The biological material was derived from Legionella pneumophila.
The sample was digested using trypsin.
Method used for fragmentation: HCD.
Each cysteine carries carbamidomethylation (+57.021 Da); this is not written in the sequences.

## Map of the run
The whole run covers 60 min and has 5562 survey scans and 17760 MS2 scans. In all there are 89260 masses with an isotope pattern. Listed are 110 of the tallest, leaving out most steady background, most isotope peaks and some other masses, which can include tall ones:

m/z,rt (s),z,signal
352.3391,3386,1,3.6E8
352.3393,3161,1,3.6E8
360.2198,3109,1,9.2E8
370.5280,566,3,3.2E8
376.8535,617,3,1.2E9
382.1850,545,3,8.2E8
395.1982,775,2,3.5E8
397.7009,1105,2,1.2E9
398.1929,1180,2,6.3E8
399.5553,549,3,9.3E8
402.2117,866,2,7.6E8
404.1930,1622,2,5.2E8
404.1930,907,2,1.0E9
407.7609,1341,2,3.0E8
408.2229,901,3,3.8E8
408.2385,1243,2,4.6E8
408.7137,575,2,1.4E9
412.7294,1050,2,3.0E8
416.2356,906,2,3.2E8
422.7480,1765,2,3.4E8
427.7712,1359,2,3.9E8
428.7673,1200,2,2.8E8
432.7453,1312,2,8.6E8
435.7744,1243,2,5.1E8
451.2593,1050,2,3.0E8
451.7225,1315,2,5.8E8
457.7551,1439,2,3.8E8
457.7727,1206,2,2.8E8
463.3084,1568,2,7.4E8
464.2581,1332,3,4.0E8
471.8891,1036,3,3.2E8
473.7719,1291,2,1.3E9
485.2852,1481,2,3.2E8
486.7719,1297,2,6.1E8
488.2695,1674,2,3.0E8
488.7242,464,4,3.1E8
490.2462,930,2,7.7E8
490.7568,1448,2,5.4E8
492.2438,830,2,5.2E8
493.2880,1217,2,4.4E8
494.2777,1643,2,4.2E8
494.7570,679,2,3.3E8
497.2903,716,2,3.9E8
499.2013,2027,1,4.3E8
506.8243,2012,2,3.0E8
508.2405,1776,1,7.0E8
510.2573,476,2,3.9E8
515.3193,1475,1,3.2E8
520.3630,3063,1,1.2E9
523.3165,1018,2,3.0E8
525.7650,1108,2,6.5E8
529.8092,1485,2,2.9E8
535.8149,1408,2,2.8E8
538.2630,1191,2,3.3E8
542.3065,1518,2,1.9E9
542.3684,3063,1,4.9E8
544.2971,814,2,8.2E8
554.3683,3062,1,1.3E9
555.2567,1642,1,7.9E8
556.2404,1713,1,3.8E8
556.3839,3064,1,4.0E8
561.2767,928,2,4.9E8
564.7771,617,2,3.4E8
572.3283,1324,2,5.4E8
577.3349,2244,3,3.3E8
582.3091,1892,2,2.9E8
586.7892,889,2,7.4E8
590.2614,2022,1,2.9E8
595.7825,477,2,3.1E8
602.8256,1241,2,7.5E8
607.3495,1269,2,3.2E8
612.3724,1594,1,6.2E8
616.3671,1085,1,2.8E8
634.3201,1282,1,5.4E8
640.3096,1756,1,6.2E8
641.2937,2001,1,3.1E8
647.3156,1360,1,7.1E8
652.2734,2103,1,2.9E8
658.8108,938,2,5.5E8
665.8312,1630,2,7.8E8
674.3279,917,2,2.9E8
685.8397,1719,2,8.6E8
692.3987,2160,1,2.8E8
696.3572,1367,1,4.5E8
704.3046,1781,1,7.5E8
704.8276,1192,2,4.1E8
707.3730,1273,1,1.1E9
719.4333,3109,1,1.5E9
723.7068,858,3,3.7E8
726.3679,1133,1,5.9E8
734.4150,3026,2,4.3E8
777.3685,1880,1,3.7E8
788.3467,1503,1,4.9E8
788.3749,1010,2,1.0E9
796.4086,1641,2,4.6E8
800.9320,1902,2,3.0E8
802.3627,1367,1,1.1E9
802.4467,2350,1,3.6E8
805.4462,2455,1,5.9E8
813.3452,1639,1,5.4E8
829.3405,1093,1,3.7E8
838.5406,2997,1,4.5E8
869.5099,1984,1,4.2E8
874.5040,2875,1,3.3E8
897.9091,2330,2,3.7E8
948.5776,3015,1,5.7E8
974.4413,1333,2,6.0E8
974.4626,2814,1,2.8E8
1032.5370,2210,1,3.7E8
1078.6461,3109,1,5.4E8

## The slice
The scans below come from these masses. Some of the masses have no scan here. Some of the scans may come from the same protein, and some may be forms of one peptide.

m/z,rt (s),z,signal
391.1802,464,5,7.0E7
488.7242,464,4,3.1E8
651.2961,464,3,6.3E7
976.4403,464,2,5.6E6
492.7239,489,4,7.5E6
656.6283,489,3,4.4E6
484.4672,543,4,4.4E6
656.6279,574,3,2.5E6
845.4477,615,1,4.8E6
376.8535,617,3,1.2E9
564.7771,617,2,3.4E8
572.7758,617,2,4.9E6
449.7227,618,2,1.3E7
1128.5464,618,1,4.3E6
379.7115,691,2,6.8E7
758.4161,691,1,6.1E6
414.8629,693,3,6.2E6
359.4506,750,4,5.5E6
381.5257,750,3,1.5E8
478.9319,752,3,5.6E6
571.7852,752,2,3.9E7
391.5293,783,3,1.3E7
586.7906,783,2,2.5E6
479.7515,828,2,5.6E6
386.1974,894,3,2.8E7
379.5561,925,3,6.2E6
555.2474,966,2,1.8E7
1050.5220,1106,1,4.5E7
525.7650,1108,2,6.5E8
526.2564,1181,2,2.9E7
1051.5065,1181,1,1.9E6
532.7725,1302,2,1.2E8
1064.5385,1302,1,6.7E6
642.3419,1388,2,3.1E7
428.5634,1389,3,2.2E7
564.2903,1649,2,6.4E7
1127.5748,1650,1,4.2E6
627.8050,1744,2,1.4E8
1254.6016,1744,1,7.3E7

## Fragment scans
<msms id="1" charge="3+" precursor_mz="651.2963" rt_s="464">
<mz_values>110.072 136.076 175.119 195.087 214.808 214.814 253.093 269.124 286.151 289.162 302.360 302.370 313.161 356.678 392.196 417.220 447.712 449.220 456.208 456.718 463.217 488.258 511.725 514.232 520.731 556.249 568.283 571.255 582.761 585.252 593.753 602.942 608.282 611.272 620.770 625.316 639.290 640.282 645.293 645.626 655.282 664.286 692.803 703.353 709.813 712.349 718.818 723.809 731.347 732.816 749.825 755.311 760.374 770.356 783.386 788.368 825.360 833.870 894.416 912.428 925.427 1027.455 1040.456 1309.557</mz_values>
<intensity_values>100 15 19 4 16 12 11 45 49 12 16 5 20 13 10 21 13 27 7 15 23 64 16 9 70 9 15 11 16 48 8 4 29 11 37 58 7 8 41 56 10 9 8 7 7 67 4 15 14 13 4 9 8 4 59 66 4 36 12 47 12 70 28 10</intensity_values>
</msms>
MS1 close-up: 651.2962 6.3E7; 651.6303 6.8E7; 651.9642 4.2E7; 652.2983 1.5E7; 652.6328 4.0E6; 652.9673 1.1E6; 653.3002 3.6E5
Peaks accounted for: y(1) +R = 175.119, y(2) +N = 289.162, y(3) +Q = 417.220, y(4) +A = 488.258, y(5) +H = 625.316, y(5)^2+ = 313.161, y(6) +S = 712.349, y(6)^2+ = 356.678, y(7) +A = 783.386, y(7)^2+ = 392.196, y(8) +E = 912.428, y(8)^2+ = 456.718, y(9) +D = 1027.455, y(9)^2+ = 514.232, y(10)^2+ +H = 582.761, y(11)^2+ +G = 611.272, y(12)^2+ +Y = 692.803, y(13)^2+ +N = 749.825, y(15)^2+ +PA = 833.870, y(15)^3+ = 556.249, y(16)^3+ +R = 608.282, b(2) +ER = 286.151, b(5) +PAN = 568.283, b(6) +Y = 731.347, b(7) +G = 788.368, b(8) +H = 925.427, b(8)^2+ = 463.217, b(9) +D = 1040.456, b(9)^2+ = 520.731, b(10)^2+ +E = 585.252, b(11)^2+ +A = 620.770, b(12)^2+ +S = 664.286, b(13)^2+ +H = 732.816, y(8)-H2O = 894.416, y(8)-H2O^2+ = 447.712, y(15)-NH3^2+ = 825.360, b(2)-NH3 = 269.124, b(7)-H2O = 770.356, b(9)-H2O^2+ = 511.725, b(12)-H2O = 1309.557, b(12)-H2O^2+ = 655.282, b(13)-H2O^2+ = 723.809, a(6) = 703.353, a(7) = 760.374, precursor-H2O^3+ = 645.293, precursor-NH3^3+ = 645.626, int GH = 195.087, int HD = 253.093, int PANYGH = 640.282, Imm-H = 110.072, Imm-Y = 136.076
Call: ERPANYGHDEASHAQNR, confident
Source protein: Peptidoglycan-associated lipoprotein (pal, P26493)

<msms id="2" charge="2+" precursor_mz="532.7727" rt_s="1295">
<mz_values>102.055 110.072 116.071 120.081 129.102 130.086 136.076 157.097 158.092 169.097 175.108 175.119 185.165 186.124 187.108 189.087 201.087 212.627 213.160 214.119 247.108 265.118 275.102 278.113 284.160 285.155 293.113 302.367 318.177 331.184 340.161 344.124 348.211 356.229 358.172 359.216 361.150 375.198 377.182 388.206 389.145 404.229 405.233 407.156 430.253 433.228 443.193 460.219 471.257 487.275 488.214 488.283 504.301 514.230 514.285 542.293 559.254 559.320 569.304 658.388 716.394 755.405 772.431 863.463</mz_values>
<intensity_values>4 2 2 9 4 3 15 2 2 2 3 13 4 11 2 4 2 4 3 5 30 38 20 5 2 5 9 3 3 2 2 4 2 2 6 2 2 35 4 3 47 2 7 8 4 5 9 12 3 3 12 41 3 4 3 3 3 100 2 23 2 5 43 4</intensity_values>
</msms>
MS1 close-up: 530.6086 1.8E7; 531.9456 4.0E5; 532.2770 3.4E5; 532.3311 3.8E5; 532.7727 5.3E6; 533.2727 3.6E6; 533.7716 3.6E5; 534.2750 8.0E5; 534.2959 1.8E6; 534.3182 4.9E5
Peaks accounted for: y(1) +R = 175.119, y(2) +E(me) = 318.177, y(3) +G = 375.198, y(4) +L = 488.283, y(5) +A = 559.320, y(6) +V = 658.388, y(7) +N = 772.431, b(2) +EY = 293.113, b(3) +N = 407.156, y(1)-NH3 = 158.092, y(3)-NH3 = 358.172, y(4)-NH3 = 471.257, y(5)-NH3 = 542.293, y(7)-NH3 = 755.405, b(2)-H2O = 275.102, b(3)-H2O = 389.145, b(4)-H2O = 488.214, b(5)-H2O = 559.254, a(1) = 102.055, a(2) = 265.118, int NV-CO = 186.124, int GE(me) = 201.087, int NV = 214.119, int YN = 278.113, int NVA = 285.155, int YNV = 377.182, Imm-Y = 136.076
Call: EYNVALGE(me)R, probable
Source protein: Peptidoglycan-associated lipoprotein (pal, P26493)

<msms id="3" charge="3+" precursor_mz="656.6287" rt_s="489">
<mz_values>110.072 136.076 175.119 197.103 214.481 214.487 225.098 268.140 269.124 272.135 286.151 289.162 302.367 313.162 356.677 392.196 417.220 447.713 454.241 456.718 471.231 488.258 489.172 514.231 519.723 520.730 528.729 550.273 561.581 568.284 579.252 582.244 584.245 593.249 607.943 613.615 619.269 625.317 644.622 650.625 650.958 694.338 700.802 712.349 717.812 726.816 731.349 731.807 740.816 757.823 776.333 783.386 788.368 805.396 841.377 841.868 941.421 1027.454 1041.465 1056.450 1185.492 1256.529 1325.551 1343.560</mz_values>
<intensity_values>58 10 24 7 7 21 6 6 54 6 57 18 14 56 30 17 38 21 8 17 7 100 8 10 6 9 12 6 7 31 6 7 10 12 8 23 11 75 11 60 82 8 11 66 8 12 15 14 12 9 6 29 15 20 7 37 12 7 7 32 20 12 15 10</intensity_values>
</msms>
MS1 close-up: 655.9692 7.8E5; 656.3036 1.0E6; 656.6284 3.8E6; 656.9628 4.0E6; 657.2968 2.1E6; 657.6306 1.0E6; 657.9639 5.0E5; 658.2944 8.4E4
Against scan 1, this peptide measures about 16.00 Da heavier. Recurring here: that scan's y(5)^2+, y(6), y(6)^2+, y(7), y(7)^2+, y(8)^2+, y(9) and y(9)^2+. Shifted by that mass, divided by the ion's charge: scan 1's b(8) to 941.421, b(9) to 1056.450, b(9)^2+ to 528.729, b(10)^2+ to 593.249, b(13)^2+ to 740.816.
Peaks accounted for: y(1) +R = 175.119, y(2) +N = 289.162, y(3) +Q = 417.220, y(4) +A = 488.258, y(5) +H = 625.317, y(5)^2+ = 313.162, y(6) +S = 712.349, y(6)^2+ = 356.677, y(7) +A = 783.386, y(7)^2+ = 392.196, y(8)^2+ +E = 456.718, y(9) +D = 1027.454, y(9)^2+ = 514.231, y(11)^2+ +GH(ox) = 619.269, y(12)^2+ +Y = 700.802, y(13)^2+ +N = 757.823, y(15)^2+ +PA = 841.868, y(15)^3+ = 561.581, y(16)^3+ +R = 613.615, b(2) +ER = 286.151, b(4) +PA = 454.241, b(5) +N = 568.284, b(6) +Y = 731.349, b(7) +G = 788.368, b(8) +H(ox) = 941.421, b(9) +D = 1056.450, b(9)^2+ = 528.729, b(10) +E = 1185.492, b(10)^2+ = 593.249, b(11) +A = 1256.529, b(12) +S = 1343.560, b(13)^2+ +H = 740.816, b(14)^2+ +A = 776.333, y(2)-NH3 = 272.135, y(4)-NH3 = 471.231, y(6)-H2O = 694.338, y(8)-H2O^2+ = 447.713, y(10)-NH3^2+ = 582.244, b(2)-H2O = 268.140, b(2)-NH3 = 269.124, b(5)-H2O = 550.273, b(9)-H2O^2+ = 519.723, b(10)-H2O^2+ = 584.245, b(12)-H2O = 1325.551, b(13)-H2O^2+ = 731.807, precursor-H2O^3+ = 650.625, precursor-NH3^3+ = 650.958, int SH-CO = 197.103, int SH = 225.098, int YGH(ox)D = 489.172, Imm-H = 110.072, Imm-Y = 136.076
Call: ERPANYGH(ox)DEASHAQNR, probable
Source protein: Peptidoglycan-associated lipoprotein (pal, P26493)

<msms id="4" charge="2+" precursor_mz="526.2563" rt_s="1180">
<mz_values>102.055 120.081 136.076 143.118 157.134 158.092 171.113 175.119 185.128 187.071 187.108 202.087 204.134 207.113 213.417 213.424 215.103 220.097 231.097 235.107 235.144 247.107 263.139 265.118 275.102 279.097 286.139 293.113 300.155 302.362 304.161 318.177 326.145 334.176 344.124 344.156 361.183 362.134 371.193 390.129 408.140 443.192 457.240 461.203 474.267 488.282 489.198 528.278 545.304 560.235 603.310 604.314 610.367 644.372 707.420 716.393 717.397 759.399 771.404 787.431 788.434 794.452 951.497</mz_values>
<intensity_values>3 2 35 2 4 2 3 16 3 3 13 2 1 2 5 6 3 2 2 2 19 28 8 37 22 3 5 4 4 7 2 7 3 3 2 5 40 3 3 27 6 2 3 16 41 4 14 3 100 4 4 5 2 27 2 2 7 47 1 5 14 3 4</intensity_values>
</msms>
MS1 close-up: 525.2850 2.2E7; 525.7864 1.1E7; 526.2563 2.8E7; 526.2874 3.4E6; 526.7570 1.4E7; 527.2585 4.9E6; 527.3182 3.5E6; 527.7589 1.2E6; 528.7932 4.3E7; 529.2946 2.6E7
Compared with scan 2, this peptide measures about 13.03 Da lighter. Recurring here: that scan's b(2) and y(1). Moved by the same mass: that scan's y(7) to 759.399.
Peaks accounted for: y(1) +R = 175.119, y(2) +E = 304.161, y(3) +G = 361.183, y(4) +L = 474.267, y(5) +A = 545.304, y(6) +V = 644.372, y(7) +N(deam) = 759.399, b(2) +EY = 293.113, b(3) +N(deam) = 408.140, y(1)-NH3 = 158.092, y(3)-NH3 = 344.156, y(4)-NH3 = 457.240, y(5)-NH3 = 528.278, b(2)-H2O = 275.102, b(3)-H2O = 390.129, b(4)-H2O = 489.198, b(5)-H2O = 560.235, a(1) = 102.055, a(2) = 265.118, int VA-CO = 143.118, int AL-CO = 157.134, int VA = 171.113, int AL = 185.128, int GE = 187.071, int N(deam)V-CO = 187.108, int N(deam)V = 215.103, int YN(deam) = 279.097, int N(deam)VA = 286.139, int LGE = 300.155, int ALGE = 371.193, Imm-Y = 136.076
Call: EYN(deam)VALGER, confident
Source protein: Peptidoglycan-associated lipoprotein (pal, P26493)

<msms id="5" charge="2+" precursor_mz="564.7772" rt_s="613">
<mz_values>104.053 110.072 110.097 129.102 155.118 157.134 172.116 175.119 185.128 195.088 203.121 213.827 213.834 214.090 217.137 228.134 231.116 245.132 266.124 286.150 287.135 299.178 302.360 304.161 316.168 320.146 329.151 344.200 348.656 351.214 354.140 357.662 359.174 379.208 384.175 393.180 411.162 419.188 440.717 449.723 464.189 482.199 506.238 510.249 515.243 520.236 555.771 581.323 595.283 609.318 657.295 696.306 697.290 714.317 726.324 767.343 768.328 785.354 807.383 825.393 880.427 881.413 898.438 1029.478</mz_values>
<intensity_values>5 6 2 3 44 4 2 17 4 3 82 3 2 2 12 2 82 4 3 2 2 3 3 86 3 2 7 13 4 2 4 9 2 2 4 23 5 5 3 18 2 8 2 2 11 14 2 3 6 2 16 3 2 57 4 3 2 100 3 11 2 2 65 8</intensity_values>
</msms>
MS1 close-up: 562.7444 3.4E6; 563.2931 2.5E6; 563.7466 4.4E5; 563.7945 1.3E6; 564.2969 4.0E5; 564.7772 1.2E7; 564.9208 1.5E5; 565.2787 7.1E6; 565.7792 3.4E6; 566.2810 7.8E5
Peaks accounted for: y(1) +R = 175.119, y(2) +E = 304.161, y(3) +D = 419.188, y(4) +T = 520.236, y(5) +H = 657.295, y(5)^2+ = 329.151, y(6) +G = 714.317, y(6)^2+ = 357.662, y(7) +A = 785.354, y(7)^2+ = 393.180, y(8) +I = 898.438, y(8)^2+ = 449.723, y(9) +M = 1029.478, y(9)^2+ = 515.243, b(2) +VM = 231.116, b(3) +I = 344.200, b(6) +AGH = 609.318, b(8) +TD = 825.393, y(2)-H2O = 286.150, y(2)-NH3 = 287.135, y(5)-H2O^2+ = 320.146, y(6)-H2O = 696.306, y(6)-NH3 = 697.290, y(6)-H2O^2+ = 348.656, y(7)-H2O = 767.343, y(7)-NH3 = 768.328, y(7)-H2O^2+ = 384.175, y(8)-H2O = 880.427, y(8)-NH3 = 881.413, y(8)-H2O^2+ = 440.717, y(9)-H2O^2+ = 506.238, b(8)-H2O = 807.383, a(2) = 203.121, a(6) = 581.323, precursor-H2O^2+ = 555.771, int IA-CO = 157.134, int IA = 185.128, int GH = 195.088, int MI-CO = 217.137, int MI = 245.132, int AGH = 266.124, int MIA = 316.168, int HTD = 354.140, int IAGH = 379.208, int GHTD = 411.162, Imm-M = 104.053, Imm-H = 110.072
Call: VMIAGHTDER, confident
Source protein: Peptidoglycan-associated lipoprotein (pal, P26493)

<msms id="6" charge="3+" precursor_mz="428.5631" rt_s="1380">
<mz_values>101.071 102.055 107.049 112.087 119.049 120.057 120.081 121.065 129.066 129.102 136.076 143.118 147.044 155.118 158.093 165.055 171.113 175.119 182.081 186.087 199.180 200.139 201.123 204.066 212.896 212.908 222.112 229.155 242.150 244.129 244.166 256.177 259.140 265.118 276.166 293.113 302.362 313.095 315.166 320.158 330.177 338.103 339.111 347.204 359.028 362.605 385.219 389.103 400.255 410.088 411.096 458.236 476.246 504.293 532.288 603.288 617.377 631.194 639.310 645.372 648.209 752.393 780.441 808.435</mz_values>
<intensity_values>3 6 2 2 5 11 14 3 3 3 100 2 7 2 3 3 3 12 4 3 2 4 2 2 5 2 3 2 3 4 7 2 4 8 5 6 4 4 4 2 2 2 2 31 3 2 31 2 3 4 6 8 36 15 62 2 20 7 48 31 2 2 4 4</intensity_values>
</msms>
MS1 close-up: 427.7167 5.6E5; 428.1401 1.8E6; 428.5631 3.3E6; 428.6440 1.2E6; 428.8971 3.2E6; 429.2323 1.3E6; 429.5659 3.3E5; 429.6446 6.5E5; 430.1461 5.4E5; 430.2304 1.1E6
Peaks accounted for: y(1) +R = 175.119, y(2) +T = 276.166, y(3) +A = 347.204, y(4) +E = 476.246, y(5) +Y = 639.310, y(5)^2+ = 320.158, y(6) +I = 752.393, b(2) +RV = 256.177, b(3) +E = 385.219, b(4) +F = 532.288, b(5) +I = 645.372, b(6) +Y = 808.435, y(1)-NH3 = 158.093, y(2)-NH3 = 259.140, y(3)-NH3 = 330.177, y(4)-H2O = 458.236, b(2)-NH3^2+ = 120.081, a(4) = 504.293, a(5) = 617.377, a(6) = 780.441, int YE-CO = 265.118, int YE = 293.113, Imm-E = 102.055, Imm-R-NH3 = 112.087, Imm-Y = 136.076
Call: RVEFIYEATR, confident
Source protein: Peptidoglycan-associated lipoprotein (pal, P26493)

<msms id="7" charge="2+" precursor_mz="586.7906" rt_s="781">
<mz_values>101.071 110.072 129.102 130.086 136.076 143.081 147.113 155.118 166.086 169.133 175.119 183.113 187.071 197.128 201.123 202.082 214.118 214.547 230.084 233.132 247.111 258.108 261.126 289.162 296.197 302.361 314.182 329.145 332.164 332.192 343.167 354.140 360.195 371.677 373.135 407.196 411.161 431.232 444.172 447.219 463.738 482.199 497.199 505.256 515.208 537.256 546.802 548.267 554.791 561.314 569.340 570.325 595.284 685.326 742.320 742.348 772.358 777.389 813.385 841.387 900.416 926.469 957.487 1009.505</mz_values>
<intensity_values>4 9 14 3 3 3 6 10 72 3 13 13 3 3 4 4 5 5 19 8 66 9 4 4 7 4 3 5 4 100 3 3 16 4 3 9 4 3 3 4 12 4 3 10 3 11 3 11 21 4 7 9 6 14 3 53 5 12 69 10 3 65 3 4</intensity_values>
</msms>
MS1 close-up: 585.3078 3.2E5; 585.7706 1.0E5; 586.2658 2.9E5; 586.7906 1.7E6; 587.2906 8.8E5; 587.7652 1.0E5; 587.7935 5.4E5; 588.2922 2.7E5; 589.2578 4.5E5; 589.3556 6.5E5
Peaks accounted for: y(2) +E(me)R(me) = 332.192, y(3) +D = 447.219, y(4) +T = 548.267, y(5) +H = 685.326, y(5)^2+ = 343.167, y(6) +G = 742.348, y(6)^2+ = 371.677, y(7) +A = 813.385, y(7)^2+ = 407.196, y(8) +I = 926.469, y(8)^2+ = 463.738, y(9)^2+ +M(ox) = 537.256, b(2) +VM(ox) = 247.111, b(3) +I = 360.195, b(4) +A = 431.232, b(8) = 841.387, y(2)-H2O = 314.182, y(9)-CH4SO = 1009.505, y(9)-CH4SO^2+ = 505.256, b(2)-CH4SO = 183.113, b(3)-CH4SO = 296.197, b(6)-CH4SO = 561.314, b(8)-CH4SO = 777.389, precursor-CH4SO^2+ = 554.791, int M(ox)I-CO = 233.132, int M(ox)I = 261.126, int M(ox)IA = 332.164, int HTD = 354.140, int GHTD = 411.161, int HTDE(me) = 497.199, Imm-H = 110.072
Call: VM(ox)IAGHTDE(me)R(me), probable / VM(ox)IAGHTD(me)E(me)R, unlikely
The peaks do not settle the modification site.
Source protein: Peptidoglycan-associated lipoprotein (pal, P26493)

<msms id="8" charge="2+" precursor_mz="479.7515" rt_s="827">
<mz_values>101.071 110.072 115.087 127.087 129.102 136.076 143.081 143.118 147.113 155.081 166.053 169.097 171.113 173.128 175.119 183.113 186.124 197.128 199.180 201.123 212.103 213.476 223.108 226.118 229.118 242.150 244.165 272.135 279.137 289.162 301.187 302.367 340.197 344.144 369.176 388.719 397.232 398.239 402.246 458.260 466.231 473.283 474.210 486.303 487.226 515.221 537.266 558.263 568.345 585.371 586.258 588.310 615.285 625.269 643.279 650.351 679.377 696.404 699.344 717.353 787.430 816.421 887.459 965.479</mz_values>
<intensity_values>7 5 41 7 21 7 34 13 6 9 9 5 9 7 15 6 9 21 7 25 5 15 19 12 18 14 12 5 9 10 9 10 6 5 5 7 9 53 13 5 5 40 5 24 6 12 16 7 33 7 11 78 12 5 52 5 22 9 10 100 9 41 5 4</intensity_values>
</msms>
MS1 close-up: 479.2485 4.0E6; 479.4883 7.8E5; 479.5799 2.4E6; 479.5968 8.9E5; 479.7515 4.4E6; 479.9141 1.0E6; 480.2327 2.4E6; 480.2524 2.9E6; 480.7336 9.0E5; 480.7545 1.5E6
Peaks accounted for: y(1) +R = 175.119, y(2) +N = 289.162, y(3) +I = 402.246, y(4) +A = 473.283, y(5) +D = 588.310, y(6) +E = 717.353, y(7) +V = 816.421, y(8) +A = 887.459, b(2) +AA = 143.081, b(3) +V = 242.150, y(2)-NH3 = 272.135, y(6)-H2O = 699.344, a(2) = 115.087, int VED = 344.144
Call: AAVEDAINR, confident
Source protein: Aminotransferase (JBK99_05850, A0A378KEY9)

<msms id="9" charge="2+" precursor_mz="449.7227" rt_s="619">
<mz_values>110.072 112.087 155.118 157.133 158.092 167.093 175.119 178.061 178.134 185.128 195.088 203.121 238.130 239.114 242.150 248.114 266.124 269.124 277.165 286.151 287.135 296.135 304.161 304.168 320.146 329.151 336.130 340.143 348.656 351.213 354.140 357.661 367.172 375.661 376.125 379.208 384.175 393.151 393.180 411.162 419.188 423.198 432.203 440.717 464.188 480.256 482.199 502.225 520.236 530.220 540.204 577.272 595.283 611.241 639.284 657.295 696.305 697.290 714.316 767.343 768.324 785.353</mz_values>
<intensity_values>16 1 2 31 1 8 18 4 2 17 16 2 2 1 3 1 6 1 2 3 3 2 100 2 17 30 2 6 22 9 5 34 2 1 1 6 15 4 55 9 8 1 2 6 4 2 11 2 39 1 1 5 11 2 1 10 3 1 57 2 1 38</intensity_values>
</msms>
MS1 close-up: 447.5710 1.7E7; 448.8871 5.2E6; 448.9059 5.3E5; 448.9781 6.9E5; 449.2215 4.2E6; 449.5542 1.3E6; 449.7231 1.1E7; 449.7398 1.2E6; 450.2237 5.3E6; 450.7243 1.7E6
Relative to scan 5, this peptide measures about 230.11 Da lighter. The two peak together, so the shorter may have broken off the longer in the ion source. Shared peaks include scan 5's y(3), y(4), y(5), y(5)^2+, y(6), y(6)^2+, y(7) and y(7)^2+. Moved by the same mass: that scan's b(6) to 379.208 (b(4) here), b(8) to 595.283 (b(6) here).
Peaks accounted for: y(1) +R = 175.119, y(2) +E = 304.161, y(3) +D = 419.188, y(4) +T = 520.236, y(5) +H = 657.295, y(5)^2+ = 329.151, y(6) +G = 714.316, y(6)^2+ = 357.661, y(7) +A = 785.353, y(7)^2+ = 393.180, b(2) +IA = 185.128, b(3) +G = 242.150, b(4) +H = 379.208, b(5) +T = 480.256, b(6) +D = 595.283, y(1)-NH3 = 158.092, y(2)-H2O = 286.151, y(2)-NH3 = 287.135, y(4)-H2O = 502.225, y(5)-H2O = 639.284, y(5)-H2O^2+ = 320.146, y(6)-H2O = 696.305, y(6)-NH3 = 697.290, y(6)-H2O^2+ = 348.656, y(7)-H2O = 767.343, y(7)-NH3 = 768.324, y(7)-H2O^2+ = 384.175, b(6)-H2O = 577.272, a(2) = 157.133, a(4) = 351.213, precursor-H2O^2+ = 440.717, int GH-CO = 167.093, int GH = 195.088, int HT = 239.114, int AGH = 266.124, int GHT = 296.135, int HTD-H2O = 336.130, int HTD = 354.140, int AGHT = 367.172, int GHTD = 411.162, Imm-H = 110.072, Imm-R-NH3 = 112.087
Call: IAGHTDER, confident
Source protein: Peptidoglycan-associated lipoprotein (pal, P26493)

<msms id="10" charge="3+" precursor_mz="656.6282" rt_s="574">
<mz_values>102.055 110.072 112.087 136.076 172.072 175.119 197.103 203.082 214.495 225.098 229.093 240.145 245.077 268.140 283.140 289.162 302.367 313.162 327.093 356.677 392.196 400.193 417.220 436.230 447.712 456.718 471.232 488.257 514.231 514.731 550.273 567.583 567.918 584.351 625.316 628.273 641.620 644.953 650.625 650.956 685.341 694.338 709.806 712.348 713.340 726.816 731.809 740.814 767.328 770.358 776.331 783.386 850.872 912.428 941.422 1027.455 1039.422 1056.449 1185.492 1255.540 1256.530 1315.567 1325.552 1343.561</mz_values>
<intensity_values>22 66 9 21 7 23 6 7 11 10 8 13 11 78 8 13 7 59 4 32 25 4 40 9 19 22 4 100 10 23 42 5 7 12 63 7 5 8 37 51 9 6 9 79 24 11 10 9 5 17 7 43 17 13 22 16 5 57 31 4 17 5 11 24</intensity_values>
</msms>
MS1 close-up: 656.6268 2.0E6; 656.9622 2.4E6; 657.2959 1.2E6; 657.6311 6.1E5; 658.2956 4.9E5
Same precursor as scan 3. The peaks in common include that scan's y(5)^2+, y(6), y(6)^2+, y(7), y(7)^2+, y(8)^2+, y(9) and y(9)^2+.
Peaks accounted for: y(1) +R = 175.119, y(2) +N = 289.162, y(3) +Q = 417.220, y(4) +A = 488.257, y(5) +H = 625.316, y(5)^2+ = 313.162, y(6) +S = 712.348, y(6)^2+ = 356.677, y(7) +A = 783.386, y(7)^2+ = 392.196, y(8) +E = 912.428, y(8)^2+ = 456.718, y(9) +D = 1027.455, y(9)^2+ = 514.231, b(8) = 941.422, b(9) +D = 1056.449, b(10) +E = 1185.492, b(11) +A = 1256.530, b(12) +S = 1343.561, b(13)^2+ +H = 740.814, b(14)^2+ +A = 776.331, y(3)-NH3 = 400.193, y(4)-NH3 = 471.232, y(6)-H2O = 694.338, y(8)-H2O^2+ = 447.712, b(2)-H2O = 268.140, b(4)-H2O = 436.230, b(5)-H2O = 550.273, b(6)-H2O = 713.340, b(7)-H2O = 770.358, b(9)-NH3 = 1039.422, b(12)-H2O = 1325.552, b(13)-H2O^2+ = 731.809, b(14)-H2O^2+ = 767.328, a(1) = 102.055, a(12) = 1315.567, precursor-H2O^3+ = 650.625, precursor-NH3^3+ = 650.956, int SH-CO = 197.103, int SH = 225.098, int DE = 245.077, int PAN = 283.140, Imm-H = 110.072, Imm-R-NH3 = 112.087, Imm-Y = 136.076
Call: ERPANYGH(ox)DEASHAQNR, likely
Source protein: Peptidoglycan-associated lipoprotein (pal, P26493), if the peptide is right

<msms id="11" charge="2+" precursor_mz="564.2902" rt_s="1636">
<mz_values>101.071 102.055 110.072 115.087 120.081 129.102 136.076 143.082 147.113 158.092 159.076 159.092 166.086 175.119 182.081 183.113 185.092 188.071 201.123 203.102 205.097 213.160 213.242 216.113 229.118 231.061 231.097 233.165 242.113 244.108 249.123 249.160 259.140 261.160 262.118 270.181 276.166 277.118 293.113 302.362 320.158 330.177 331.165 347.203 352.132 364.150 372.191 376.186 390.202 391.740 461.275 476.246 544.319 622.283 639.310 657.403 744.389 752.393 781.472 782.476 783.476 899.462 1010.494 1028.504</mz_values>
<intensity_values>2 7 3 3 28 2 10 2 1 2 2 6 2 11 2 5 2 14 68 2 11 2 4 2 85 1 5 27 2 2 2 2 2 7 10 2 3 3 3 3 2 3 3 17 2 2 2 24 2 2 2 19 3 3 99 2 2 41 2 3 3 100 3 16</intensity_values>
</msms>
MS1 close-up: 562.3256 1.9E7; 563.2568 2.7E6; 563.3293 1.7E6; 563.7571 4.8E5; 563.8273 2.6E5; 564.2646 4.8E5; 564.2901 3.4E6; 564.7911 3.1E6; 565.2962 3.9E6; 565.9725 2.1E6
Against scan 6, the neutral mass is about 156.10 Da lighter. The peaks in common include that scan's y(1), y(2), y(3), y(4), y(5), y(5)^2+ and y(6). Moved by the same mass: scan 6's b(3) to 229.118 (b(2) here), b(4) to 376.186 (b(3) here).
Peaks accounted for: y(1) +R = 175.119, y(2) +T = 276.166, y(3) +A = 347.203, y(4) +E = 476.246, y(5) +Y = 639.310, y(5)^2+ = 320.158, y(6) +I = 752.393, y(7) +F = 899.462, y(8) +E = 1028.504, b(2) +VE = 229.118, b(3) +F = 376.186, y(1)-NH3 = 158.092, y(2)-NH3 = 259.140, y(3)-NH3 = 330.177, y(5)-NH3 = 622.283, y(8)-H2O = 1010.494, a(2) = 201.123, int FI-CO = 233.165, int EF-CO = 249.123, int FI = 261.160, int EF = 277.118, int YE = 293.113, int YEA = 364.150, int EFI-H2O = 372.191, int EFI = 390.202, Imm-E = 102.055, Imm-F = 120.081, Imm-Y = 136.076
Call: VEFIYEATR, confident
Source protein: Peptidoglycan-associated lipoprotein (pal, P26493)

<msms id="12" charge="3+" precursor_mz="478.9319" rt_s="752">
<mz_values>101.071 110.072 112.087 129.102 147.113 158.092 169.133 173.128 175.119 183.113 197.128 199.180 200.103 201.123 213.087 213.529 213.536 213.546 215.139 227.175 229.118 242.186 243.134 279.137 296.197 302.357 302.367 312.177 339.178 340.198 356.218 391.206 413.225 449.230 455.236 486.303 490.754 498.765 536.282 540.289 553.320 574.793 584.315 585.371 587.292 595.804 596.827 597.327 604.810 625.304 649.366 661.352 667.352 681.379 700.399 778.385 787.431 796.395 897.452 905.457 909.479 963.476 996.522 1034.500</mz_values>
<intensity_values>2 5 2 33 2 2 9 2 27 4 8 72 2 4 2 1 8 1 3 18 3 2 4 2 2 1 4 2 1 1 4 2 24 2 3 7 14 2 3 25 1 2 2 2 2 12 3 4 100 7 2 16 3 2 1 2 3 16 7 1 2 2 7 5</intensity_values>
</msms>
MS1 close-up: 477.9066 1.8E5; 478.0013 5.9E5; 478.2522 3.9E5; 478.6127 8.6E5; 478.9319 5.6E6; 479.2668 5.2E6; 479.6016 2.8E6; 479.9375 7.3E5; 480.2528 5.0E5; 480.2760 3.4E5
Peaks accounted for: y(1) +R = 175.119, y(2) +H = 312.177, y(3) +T = 413.225, y(5) +PD = 625.304, y(6)^2+ +R = 391.206, y(7)^2+ +Q = 455.236, y(8)^2+ +A = 490.754, y(9)^2+ +V = 540.289, y(10)^2+ +E = 604.810, y(11)^2+ +I = 661.352, b(2) +LI = 227.175, b(3) +E = 356.218, y(1)-NH3 = 158.092, y(8)-NH3 = 963.476, y(10)-H2O^2+ = 595.804, a(2) = 199.180, int AQ = 200.103, int EV-CO = 201.123, int PD = 213.087, int IE-CO = 215.139, int EV = 229.118, int IE = 243.134, Imm-Q = 101.071, Imm-H = 110.072, Imm-R-NH3 = 112.087
Call: LIEVAQRPDTHR, confident
Source protein: Aminotransferase (JBK99_05850, A0A378KEY9)

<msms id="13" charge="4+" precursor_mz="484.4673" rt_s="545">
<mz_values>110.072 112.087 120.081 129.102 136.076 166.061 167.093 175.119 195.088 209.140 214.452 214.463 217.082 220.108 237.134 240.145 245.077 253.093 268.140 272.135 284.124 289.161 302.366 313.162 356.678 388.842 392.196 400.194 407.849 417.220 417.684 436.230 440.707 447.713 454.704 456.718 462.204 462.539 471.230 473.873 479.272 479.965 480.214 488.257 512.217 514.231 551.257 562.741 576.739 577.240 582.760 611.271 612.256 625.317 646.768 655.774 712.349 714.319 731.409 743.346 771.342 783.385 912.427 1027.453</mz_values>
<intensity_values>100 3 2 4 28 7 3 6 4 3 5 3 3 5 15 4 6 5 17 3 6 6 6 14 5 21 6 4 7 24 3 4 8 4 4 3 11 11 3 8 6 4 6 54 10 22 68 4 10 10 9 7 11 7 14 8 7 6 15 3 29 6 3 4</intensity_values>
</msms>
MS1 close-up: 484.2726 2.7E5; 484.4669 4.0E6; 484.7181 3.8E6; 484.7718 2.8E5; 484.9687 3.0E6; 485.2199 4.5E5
Against scan 1, the neutral mass is about 17.03 Da lighter. The peaks in common include scan 1's y(7), y(7)^2+, y(8), y(8)^2+, y(9), y(9)^2+, y(10)^2+ and y(11)^2+. Moved by the same mass, divided by the ion's charge: scan 1's b(5) to 551.257, b(6) to 714.319, b(7) to 771.342, b(8)^2+ to 454.704, b(9)^2+ to 512.217.
Peaks accounted for: y(1) +R = 175.119, y(2) +N = 289.161, y(3) +Q = 417.220, y(4) +A = 488.257, y(5) +H = 625.317, y(5)^2+ = 313.162, y(6) +S = 712.349, y(6)^2+ = 356.678, y(7) +A = 783.385, y(7)^2+ = 392.196, y(8) +E = 912.427, y(8)^2+ = 456.718, y(9) +D = 1027.453, y(9)^2+ = 514.231, y(10)^2+ +H = 582.760, y(10)^3+ = 388.842, y(11)^2+ +G = 611.271, y(11)^3+ = 407.849, y(12)^3+ +Y = 462.204, b(5) = 551.257, b(6) +Y = 714.319, b(7) +G = 771.342, b(8)^2+ +H = 454.704, b(9)^2+ +D = 512.217, b(10)^2+ +E = 576.739, b(11)^2+ +A = 612.256, b(12)^2+ +S = 655.774, y(2)-NH3 = 272.135, y(3)-NH3 = 400.194, y(4)-NH3 = 471.230, y(8)-H2O^2+ = 447.713, b(2)-H2O = 268.140, b(4)-H2O = 436.230, b(12)-H2O^2+ = 646.768, a(7) = 743.346, precursor-H2O^4+ = 479.965, precursor-NH3^4+ = 480.214, int GH-CO = 167.093, int GH = 195.088, int DE-CO = 217.082, int DE = 245.077, int HD = 253.093, Imm-H = 110.072, Imm-R-NH3 = 112.087, Imm-Y = 136.076, y(12)^3+ iso1 = 462.539, b(10)^2+ iso1 = 577.240
Call: ERPAN(-nh3)YGHDEASHAQNR, likely
Source protein: Peptidoglycan-associated lipoprotein (pal, P26493), if the peptide is right

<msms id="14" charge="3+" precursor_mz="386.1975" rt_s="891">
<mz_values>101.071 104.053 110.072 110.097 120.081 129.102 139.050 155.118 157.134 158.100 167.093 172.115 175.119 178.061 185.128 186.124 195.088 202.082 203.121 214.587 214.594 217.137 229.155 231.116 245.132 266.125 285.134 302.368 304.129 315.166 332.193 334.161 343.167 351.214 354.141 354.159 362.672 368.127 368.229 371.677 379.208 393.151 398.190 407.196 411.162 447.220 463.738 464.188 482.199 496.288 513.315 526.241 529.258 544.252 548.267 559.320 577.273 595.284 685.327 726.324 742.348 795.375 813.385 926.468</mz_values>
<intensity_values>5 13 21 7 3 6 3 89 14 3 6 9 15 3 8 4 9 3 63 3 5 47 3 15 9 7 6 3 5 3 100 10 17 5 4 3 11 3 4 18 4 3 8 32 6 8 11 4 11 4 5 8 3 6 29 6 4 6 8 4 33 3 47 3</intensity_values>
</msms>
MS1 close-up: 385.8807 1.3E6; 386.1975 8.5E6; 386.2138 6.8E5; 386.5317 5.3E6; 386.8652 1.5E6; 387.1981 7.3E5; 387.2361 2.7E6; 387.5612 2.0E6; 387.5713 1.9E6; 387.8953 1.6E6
Relative to scan 7, the neutral mass is about 16.00 Da lighter. Shared peaks include that scan's y(5), y(5)^2+, y(6), y(6)^2+, y(7), y(7)^2+, y(8) and y(8)^2+. Shifted by that mass, divided by the ion's charge: that scan's b(2) to 231.116, y(9)^2+ to 529.258.
Peaks accounted for: y(1) +R = 175.119, y(3) +D(me)E(me) = 447.220, y(4) +T = 548.267, y(5) +H = 685.327, y(5)^2+ = 343.167, y(6) +G = 742.348, y(6)^2+ = 371.677, y(7) +A = 813.385, y(7)^2+ = 407.196, y(8) +I = 926.468, y(8)^2+ = 463.738, y(9)^2+ +M = 529.258, b(2) +VM = 231.116, y(4)-NH3^2+ = 266.125, y(5)-H2O^2+ = 334.161, y(6)-H2O^2+ = 362.672, y(7)-H2O = 795.375, y(7)-H2O^2+ = 398.190, a(2) = 203.121, int IA-CO = 157.134, int GH-CO = 167.093, int IA = 185.128, int GH = 195.088, int MI-CO = 217.137, int MI = 245.132, int IAGH = 379.208, Imm-M = 104.053, Imm-H = 110.072
Call: VMIAGHTD(me)E(me)R, possible / VMIAGHTDE(me)R(me), unlikely
The peaks do not settle the modification site.
Source protein: Peptidoglycan-associated lipoprotein (pal, P26493)

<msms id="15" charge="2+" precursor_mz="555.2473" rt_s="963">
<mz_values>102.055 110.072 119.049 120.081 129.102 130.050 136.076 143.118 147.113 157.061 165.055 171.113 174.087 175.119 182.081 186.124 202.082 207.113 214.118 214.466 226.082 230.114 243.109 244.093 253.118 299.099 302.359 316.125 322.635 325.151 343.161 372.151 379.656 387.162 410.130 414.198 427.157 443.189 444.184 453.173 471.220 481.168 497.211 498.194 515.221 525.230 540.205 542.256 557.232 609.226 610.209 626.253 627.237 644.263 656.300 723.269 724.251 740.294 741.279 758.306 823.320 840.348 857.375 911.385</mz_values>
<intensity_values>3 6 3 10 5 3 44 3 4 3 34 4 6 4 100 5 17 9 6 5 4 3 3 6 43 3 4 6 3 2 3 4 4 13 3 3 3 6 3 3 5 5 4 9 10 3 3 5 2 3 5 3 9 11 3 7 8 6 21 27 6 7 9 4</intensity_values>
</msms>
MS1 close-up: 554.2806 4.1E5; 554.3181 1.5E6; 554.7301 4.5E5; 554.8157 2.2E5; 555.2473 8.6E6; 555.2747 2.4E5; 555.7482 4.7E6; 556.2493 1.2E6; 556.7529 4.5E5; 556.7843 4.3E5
Peaks accounted for: nothing assigned
Call: no peptide assigned

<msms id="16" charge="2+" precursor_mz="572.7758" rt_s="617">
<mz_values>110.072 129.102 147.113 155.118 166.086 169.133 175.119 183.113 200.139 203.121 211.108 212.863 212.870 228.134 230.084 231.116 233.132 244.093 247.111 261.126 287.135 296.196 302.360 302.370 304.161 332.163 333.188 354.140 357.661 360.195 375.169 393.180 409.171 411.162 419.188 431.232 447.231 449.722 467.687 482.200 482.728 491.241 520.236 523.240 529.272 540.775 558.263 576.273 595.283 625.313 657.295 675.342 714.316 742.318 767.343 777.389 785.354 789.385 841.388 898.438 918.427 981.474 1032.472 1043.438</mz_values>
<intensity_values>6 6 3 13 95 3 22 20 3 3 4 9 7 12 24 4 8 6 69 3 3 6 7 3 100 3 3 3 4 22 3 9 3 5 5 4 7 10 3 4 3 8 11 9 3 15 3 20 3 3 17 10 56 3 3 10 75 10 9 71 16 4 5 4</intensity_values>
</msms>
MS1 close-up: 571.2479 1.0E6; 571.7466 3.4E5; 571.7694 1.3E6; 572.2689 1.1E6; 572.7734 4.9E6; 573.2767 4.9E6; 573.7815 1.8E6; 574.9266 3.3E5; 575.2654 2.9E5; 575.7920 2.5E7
Against scan 5, the neutral mass is about 16.00 Da heavier. The peaks in common include scan 5's y(4), y(5), y(6), y(6)^2+, y(7), y(7)^2+, y(8) and y(8)^2+. Shifted by that mass, divided by the ion's charge: scan 5's b(2) to 247.111, b(3) to 360.195, b(6) to 625.313, b(8) to 841.388, y(9)^2+ to 523.240.
Peaks accounted for: y(1) +R = 175.119, y(2) +E = 304.161, y(3) +D = 419.188, y(4) +T = 520.236, y(5) +H = 657.295, y(6) +G = 714.316, y(6)^2+ = 357.661, y(7) +A = 785.354, y(7)^2+ = 393.180, y(8) +I = 898.438, y(8)^2+ = 449.722, y(9)^2+ +M(ox) = 523.240, b(2) +VM(ox) = 247.111, b(3) +I = 360.195, b(4) +A = 431.232, b(6) +GH = 625.313, b(8) +TD = 841.388, y(2)-NH3 = 287.135, y(7)-H2O = 767.343, y(9)-CH4SO = 981.474, y(9)-CH4SO^2+ = 491.241, b(2)-CH4SO = 183.113, b(3)-CH4SO = 296.196, b(8)-CH4SO = 777.389, precursor-CH4SO^2+ = 540.775, int M(ox)I-CO = 233.132, int M(ox)I = 261.126, int M(ox)IA = 332.163, int HTD = 354.140, int GHTD = 411.162, Imm-H = 110.072
Call: VM(ox)IAGHTDER, confident
Source protein: Peptidoglycan-associated lipoprotein (pal, P26493)

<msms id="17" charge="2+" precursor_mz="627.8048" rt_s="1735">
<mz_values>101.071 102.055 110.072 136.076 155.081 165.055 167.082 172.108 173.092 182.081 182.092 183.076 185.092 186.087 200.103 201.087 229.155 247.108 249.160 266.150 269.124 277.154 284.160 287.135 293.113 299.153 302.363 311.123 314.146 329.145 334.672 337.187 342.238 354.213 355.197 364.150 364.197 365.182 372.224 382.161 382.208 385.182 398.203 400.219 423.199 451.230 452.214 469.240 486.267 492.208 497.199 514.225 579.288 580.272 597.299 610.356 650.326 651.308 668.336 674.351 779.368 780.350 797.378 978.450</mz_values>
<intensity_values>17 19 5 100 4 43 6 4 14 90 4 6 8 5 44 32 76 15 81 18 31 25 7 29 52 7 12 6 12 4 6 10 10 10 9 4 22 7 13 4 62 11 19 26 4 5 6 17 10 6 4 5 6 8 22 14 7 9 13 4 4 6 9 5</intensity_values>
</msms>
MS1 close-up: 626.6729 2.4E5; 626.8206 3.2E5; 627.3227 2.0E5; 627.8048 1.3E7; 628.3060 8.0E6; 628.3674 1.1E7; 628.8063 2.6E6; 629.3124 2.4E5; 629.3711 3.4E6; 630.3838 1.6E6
Peaks accounted for: y(1) +Y = 182.081, y(2) +E = 311.123, y(3) +A = 382.161, y(9) = 978.450, b(2) +YL = 277.154, b(6) = 674.351, y(2)-H2O = 293.113, y(3)-H2O = 364.150, y(4)-H2O = 492.208, a(2) = 249.160, int PSV-H2O = 266.150, int PSV = 284.160, int NAQ = 314.146, int QAE = 329.145, int NAQA = 385.182, int PSVN = 398.203, int PSVNA = 469.240, int PSVNAQ = 597.299, Imm-Q = 101.071, Imm-E = 102.055, Imm-Y = 136.076
Call: YLPSVNAQAEY, confident
Source protein: Peptidoglycan-associated lipoprotein (pal, P26493)

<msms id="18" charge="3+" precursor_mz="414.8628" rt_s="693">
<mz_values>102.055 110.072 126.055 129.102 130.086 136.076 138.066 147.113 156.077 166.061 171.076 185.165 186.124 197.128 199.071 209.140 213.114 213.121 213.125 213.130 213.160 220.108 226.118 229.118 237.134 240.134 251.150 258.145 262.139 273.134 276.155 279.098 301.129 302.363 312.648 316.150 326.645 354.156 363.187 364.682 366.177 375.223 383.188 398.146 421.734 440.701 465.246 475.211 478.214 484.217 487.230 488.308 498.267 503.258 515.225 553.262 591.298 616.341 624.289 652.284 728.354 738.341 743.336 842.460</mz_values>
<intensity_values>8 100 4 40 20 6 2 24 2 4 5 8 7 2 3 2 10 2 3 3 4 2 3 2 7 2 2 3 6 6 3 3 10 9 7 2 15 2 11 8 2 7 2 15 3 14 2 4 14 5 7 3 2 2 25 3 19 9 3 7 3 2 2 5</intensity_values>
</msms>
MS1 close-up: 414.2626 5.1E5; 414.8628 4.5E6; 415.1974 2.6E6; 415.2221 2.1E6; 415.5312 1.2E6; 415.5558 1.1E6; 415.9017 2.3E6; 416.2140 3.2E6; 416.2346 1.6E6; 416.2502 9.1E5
Peaks accounted for: y(1) +K = 147.113, y(2) +E = 276.155, y(3) +S = 363.187, y(4) +D = 478.214, y(5) +L = 591.298, y(6) +H = 728.354, y(6)^2+ = 364.682, y(9)^2+ +YDV = 553.262, b(2) +HY = 301.129, b(4) +DV = 515.225, b(5) +H = 652.284, b(5)^2+ = 326.645, b(6)^2+ +L = 383.188, b(7)^2+ +D = 440.701, b(8)^2+ +S = 484.217, y(1)-H2O = 129.102, y(1)-NH3 = 130.086, y(2)-H2O = 258.145, b(3)-H2O = 398.146, b(8)-H2O^2+ = 475.211, a(2) = 273.134, a(4) = 487.230, a(5) = 624.289, int VH-CO = 209.140, int LD = 229.118, int VH = 237.134, int HL = 251.150, int YD = 279.098, int LDS = 316.150, int HLD = 366.177, int DVHL = 465.246, Imm-E = 102.055, Imm-H = 110.072, Imm-Y = 136.076
Call: HYDVHLDSEK, confident
Source protein: Aminotransferase (JBK99_05850, A0A378KEY9)

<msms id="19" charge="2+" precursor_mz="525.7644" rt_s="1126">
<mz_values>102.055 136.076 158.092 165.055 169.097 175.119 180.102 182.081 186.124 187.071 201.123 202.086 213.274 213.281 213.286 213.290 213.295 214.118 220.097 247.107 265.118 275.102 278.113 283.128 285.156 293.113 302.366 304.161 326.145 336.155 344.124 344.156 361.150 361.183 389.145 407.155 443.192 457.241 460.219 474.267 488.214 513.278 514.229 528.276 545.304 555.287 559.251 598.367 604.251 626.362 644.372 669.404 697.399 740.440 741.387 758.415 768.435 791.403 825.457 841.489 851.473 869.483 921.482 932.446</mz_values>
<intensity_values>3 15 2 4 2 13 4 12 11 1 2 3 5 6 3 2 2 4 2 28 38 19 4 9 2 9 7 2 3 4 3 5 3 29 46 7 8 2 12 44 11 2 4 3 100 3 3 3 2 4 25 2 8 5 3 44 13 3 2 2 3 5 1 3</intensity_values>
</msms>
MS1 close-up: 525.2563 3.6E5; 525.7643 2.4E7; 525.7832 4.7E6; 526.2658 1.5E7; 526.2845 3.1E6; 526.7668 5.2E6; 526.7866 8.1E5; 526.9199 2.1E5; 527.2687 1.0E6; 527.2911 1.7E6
Relative to scan 4, the neutral mass is about 0.98 Da lighter. Recurring here: that scan's b(2), y(1), y(2), y(3), y(4), y(5) and y(6). Shifted by that mass: scan 4's b(3) to 407.155, y(7) to 758.415.
Peaks accounted for: y(1) +R = 175.119, y(2) +E = 304.161, y(3) +G = 361.183, y(4) +L = 474.267, y(5) +A = 545.304, y(6) +V = 644.372, y(7) +N = 758.415, y(8) +Y = 921.482, b(2) +EY = 293.113, b(3) +N = 407.155, y(1)-NH3 = 158.092, y(3)-NH3 = 344.156, y(4)-NH3 = 457.241, y(5)-NH3 = 528.276, y(6)-H2O = 626.362, y(7)-NH3 = 741.387, b(2)-H2O = 275.102, b(3)-H2O = 389.145, b(4)-H2O = 488.214, b(5)-H2O = 559.251, a(1) = 102.055, a(2) = 265.118, int NV-CO = 186.124, int GE = 187.071, int NV = 214.118, int YN = 278.113, int NVA = 285.156, Imm-Y = 136.076
Call: EYNVALGER, confident
Source protein: Peptidoglycan-associated lipoprotein (pal, P26493)

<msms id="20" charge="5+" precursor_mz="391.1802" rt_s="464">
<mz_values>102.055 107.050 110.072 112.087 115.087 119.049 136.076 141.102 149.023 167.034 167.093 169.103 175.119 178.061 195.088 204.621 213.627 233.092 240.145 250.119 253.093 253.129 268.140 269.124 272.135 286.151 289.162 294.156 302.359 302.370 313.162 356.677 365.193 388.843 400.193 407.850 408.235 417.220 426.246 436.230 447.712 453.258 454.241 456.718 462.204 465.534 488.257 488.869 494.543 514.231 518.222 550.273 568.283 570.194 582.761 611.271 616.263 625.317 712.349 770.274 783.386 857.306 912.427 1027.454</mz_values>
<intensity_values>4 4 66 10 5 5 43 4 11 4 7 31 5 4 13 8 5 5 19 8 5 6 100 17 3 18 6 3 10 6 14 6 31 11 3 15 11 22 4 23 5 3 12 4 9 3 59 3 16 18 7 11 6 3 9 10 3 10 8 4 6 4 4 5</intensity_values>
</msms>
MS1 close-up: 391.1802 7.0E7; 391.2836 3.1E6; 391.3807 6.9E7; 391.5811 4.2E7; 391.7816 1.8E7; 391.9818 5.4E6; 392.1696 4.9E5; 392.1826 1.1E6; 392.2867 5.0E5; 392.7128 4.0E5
Same neutral mass as scan 1, in a different charge state and at about the same time. Shared peaks include scan 1's y(6)^2+, y(7), y(8), y(8)^2+, y(9), y(9)^2+, y(10)^2+ and y(11)^2+.
Peaks accounted for: y(1) +R = 175.119, y(2) +N = 289.162, y(3) +Q = 417.220, y(4) +A = 488.257, y(5) +H = 625.317, y(5)^2+ = 313.162, y(6) +S = 712.349, y(6)^2+ = 356.677, y(7) +A = 783.386, y(8) +E = 912.427, y(8)^2+ = 456.718, y(9) +D = 1027.454, y(9)^2+ = 514.231, y(10)^2+ +H = 582.761, y(10)^3+ = 388.843, y(11)^2+ +G = 611.271, y(11)^3+ = 407.850, y(12)^3+ +Y = 462.204, b(2) +ER = 286.151, b(4) +PA = 454.241, b(5) +N = 568.283, y(2)-NH3 = 272.135, y(3)-NH3 = 400.193, y(8)-H2O^2+ = 447.712, b(2)-H2O = 268.140, b(2)-NH3 = 269.124, b(3)-H2O = 365.193, b(4)-H2O = 436.230, b(5)-H2O = 550.273, a(1) = 102.055, a(4) = 426.246, int GH-CO = 167.093, int GH = 195.088, int HD = 253.093, Imm-H = 110.072, Imm-R-NH3 = 112.087, Imm-Y = 136.076
Call: ERPANYGHDEASHAQNR, confident
Source protein: Peptidoglycan-associated lipoprotein (pal, P26493)

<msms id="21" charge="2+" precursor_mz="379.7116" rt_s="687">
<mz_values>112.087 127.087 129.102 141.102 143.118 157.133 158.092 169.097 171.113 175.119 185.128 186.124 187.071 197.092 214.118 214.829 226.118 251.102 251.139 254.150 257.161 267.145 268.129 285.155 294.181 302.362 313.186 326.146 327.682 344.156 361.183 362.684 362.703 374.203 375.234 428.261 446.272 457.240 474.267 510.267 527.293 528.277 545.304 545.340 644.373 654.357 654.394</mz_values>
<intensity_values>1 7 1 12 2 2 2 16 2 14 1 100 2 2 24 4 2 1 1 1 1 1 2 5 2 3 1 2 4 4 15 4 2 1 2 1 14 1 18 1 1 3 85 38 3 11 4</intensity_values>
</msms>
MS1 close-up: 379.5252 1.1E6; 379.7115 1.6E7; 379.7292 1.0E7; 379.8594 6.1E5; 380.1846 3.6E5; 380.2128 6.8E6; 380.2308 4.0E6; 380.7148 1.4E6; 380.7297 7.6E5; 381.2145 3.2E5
Compared with scan 19, this peptide measures about 292.11 Da lighter. Recurring here: that scan's y(1), y(3), y(4), y(5) and y(6).
Peaks accounted for: y(1) +R = 175.119, y(3) +GE = 361.183, y(4) +L = 474.267, y(5) +A = 545.304, y(6) +V = 644.373, b(2) +NV = 214.118, b(3) +A = 285.155, y(1)-NH3 = 158.092, y(3)-NH3 = 344.156, y(4)-NH3 = 457.240, y(5)-H2O = 527.293, y(5)-NH3 = 528.277, b(2)-NH3 = 197.092, b(3)-H2O = 267.145, b(3)-NH3 = 268.129, a(2) = 186.124, a(3) = 257.161, int VA-CO = 143.118, int AL-CO = 157.133, int VA = 171.113, int AL = 185.128, int GE = 187.071, Imm-R-NH3 = 112.087
Call: NVALGER, confident
Source protein: Peptidoglycan-associated lipoprotein (pal, P26493)

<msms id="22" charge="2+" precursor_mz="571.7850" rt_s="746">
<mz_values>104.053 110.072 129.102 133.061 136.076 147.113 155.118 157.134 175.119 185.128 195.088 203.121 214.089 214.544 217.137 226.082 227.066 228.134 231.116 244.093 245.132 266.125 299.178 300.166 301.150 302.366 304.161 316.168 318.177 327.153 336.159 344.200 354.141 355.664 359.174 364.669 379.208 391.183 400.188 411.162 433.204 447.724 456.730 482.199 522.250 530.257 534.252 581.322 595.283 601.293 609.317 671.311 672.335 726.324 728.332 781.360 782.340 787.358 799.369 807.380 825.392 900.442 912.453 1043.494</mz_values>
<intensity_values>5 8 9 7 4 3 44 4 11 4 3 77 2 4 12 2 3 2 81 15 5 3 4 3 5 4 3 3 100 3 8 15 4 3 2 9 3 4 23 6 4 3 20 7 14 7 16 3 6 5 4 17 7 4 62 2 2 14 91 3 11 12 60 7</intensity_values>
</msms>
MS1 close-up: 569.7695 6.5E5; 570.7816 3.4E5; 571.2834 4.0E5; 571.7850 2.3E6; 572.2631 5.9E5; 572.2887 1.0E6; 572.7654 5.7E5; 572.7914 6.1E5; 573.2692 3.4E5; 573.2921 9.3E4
Relative to scan 5, the neutral mass is about 14.02 Da heavier. Recurring here: that scan's b(2), b(3), b(6), b(8) and y(1). Moved by the same mass, divided by the ion's charge: that scan's y(2) to 318.177, y(3) to 433.204, y(4) to 534.252, y(5) to 671.311, y(5)^2+ to 336.159.
Peaks accounted for: y(1) +R = 175.119, y(2) +E(me) = 318.177, y(3) +D = 433.204, y(4) +T = 534.252, y(5) +H = 671.311, y(5)^2+ = 336.159, y(6) +G = 728.332, y(6)^2+ = 364.669, y(7) +A = 799.369, y(7)^2+ = 400.188, y(8) +I = 912.453, y(8)^2+ = 456.730, y(9) +M = 1043.494, y(9)^2+ = 522.250, b(2) +VM = 231.116, b(3) +I = 344.200, b(6) +AGH = 609.317, b(8) +TD = 825.392, y(2)-H2O = 300.166, y(2)-NH3 = 301.150, y(5)-H2O^2+ = 327.153, y(6)-H2O^2+ = 355.664, y(7)-H2O = 781.360, y(7)-NH3 = 782.340, y(7)-H2O^2+ = 391.183, y(8)-H2O^2+ = 447.724, b(8)-H2O = 807.380, a(2) = 203.121, a(6) = 581.322, int IA-CO = 157.134, int IA = 185.128, int GH = 195.088, int MI-CO = 217.137, int MI = 245.132, int AGH = 266.125, int MIA = 316.168, int HTD = 354.141, int IAGH = 379.208, int GHTD = 411.162, Imm-M = 104.053, Imm-H = 110.072
Call: VMIAGHTDE(me)R, probable
Source protein: Peptidoglycan-associated lipoprotein (pal, P26493)

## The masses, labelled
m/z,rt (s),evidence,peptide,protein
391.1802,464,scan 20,ERPANYGHDEASHAQNR,pal
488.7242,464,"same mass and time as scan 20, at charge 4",ERPANYGHDEASHAQNR,pal
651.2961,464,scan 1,ERPANYGHDEASHAQNR,pal
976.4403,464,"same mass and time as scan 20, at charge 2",ERPANYGHDEASHAQNR,pal
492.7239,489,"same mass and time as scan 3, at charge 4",ERPANYGH(ox)DEASHAQNR,pal
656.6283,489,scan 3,ERPANYGH(ox)DEASHAQNR,pal
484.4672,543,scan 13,ERPAN(-nh3)YGHDEASHAQNR (uncertain),"pal, if the peptide is right"
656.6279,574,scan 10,ERPANYGH(ox)DEASHAQNR (uncertain),"pal, if the peptide is right"
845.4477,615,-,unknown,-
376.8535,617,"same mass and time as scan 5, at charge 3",VMIAGHTDER,pal
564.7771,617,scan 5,VMIAGHTDER,pal
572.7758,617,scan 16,VM(ox)IAGHTDER,pal
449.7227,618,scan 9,IAGHTDER,pal
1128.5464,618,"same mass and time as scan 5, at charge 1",VMIAGHTDER,pal
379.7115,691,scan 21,NVALGER,pal
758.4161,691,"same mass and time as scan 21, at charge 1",NVALGER,pal
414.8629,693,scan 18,HYDVHLDSEK,Aminotransferase (A0A378KEY9)
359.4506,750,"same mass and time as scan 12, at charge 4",LIEVAQRPDTHR,Aminotransferase (A0A378KEY9)
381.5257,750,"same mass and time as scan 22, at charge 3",VMIAGHTDE(me)R,pal
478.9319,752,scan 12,LIEVAQRPDTHR,Aminotransferase (A0A378KEY9)
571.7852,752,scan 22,VMIAGHTDE(me)R,pal
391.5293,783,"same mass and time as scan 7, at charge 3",VM(ox)IAGHTDE(me)R(me) (site uncertain),pal
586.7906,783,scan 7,VM(ox)IAGHTDE(me)R(me) (site uncertain),pal
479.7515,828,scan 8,AAVEDAINR,Aminotransferase (A0A378KEY9)
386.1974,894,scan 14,VMIAGHTD(me)E(me)R (site uncertain),pal
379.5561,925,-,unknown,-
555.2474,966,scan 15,unknown,-
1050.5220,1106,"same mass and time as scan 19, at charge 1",EYNVALGER,pal
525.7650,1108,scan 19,EYNVALGER,pal
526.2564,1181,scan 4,EYN(deam)VALGER,pal
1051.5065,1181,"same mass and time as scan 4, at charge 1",EYN(deam)VALGER,pal
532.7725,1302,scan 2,EYNVALGE(me)R,pal
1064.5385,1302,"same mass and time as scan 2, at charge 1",EYNVALGE(me)R,pal
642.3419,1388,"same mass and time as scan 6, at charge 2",RVEFIYEATR,pal
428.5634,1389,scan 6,RVEFIYEATR,pal
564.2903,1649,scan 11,VEFIYEATR,pal
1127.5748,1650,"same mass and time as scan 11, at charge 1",VEFIYEATR,pal
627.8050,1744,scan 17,YLPSVNAQAEY,pal
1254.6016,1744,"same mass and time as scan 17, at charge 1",YLPSVNAQAEY,pal

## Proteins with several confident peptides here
- Scans 1, 2, 3, 4, 5, 6, 7, 9, 11, 14, 16, 17, 19, 20, 21 and 22: 8 peptides of Peptidoglycan-associated lipoprotein (pal, P26493). These scans cover residues 83-93, 102-111, 115-123 and 150-176 of its 176 residues. Scans 10 and 13 may belong here too.
- Scans 8, 12 and 18: 3 peptides of Aminotransferase (JBK99_05850, A0A378KEY9). These scans cover residues 52-63, 84-93 and 153-161 of its 397 residues.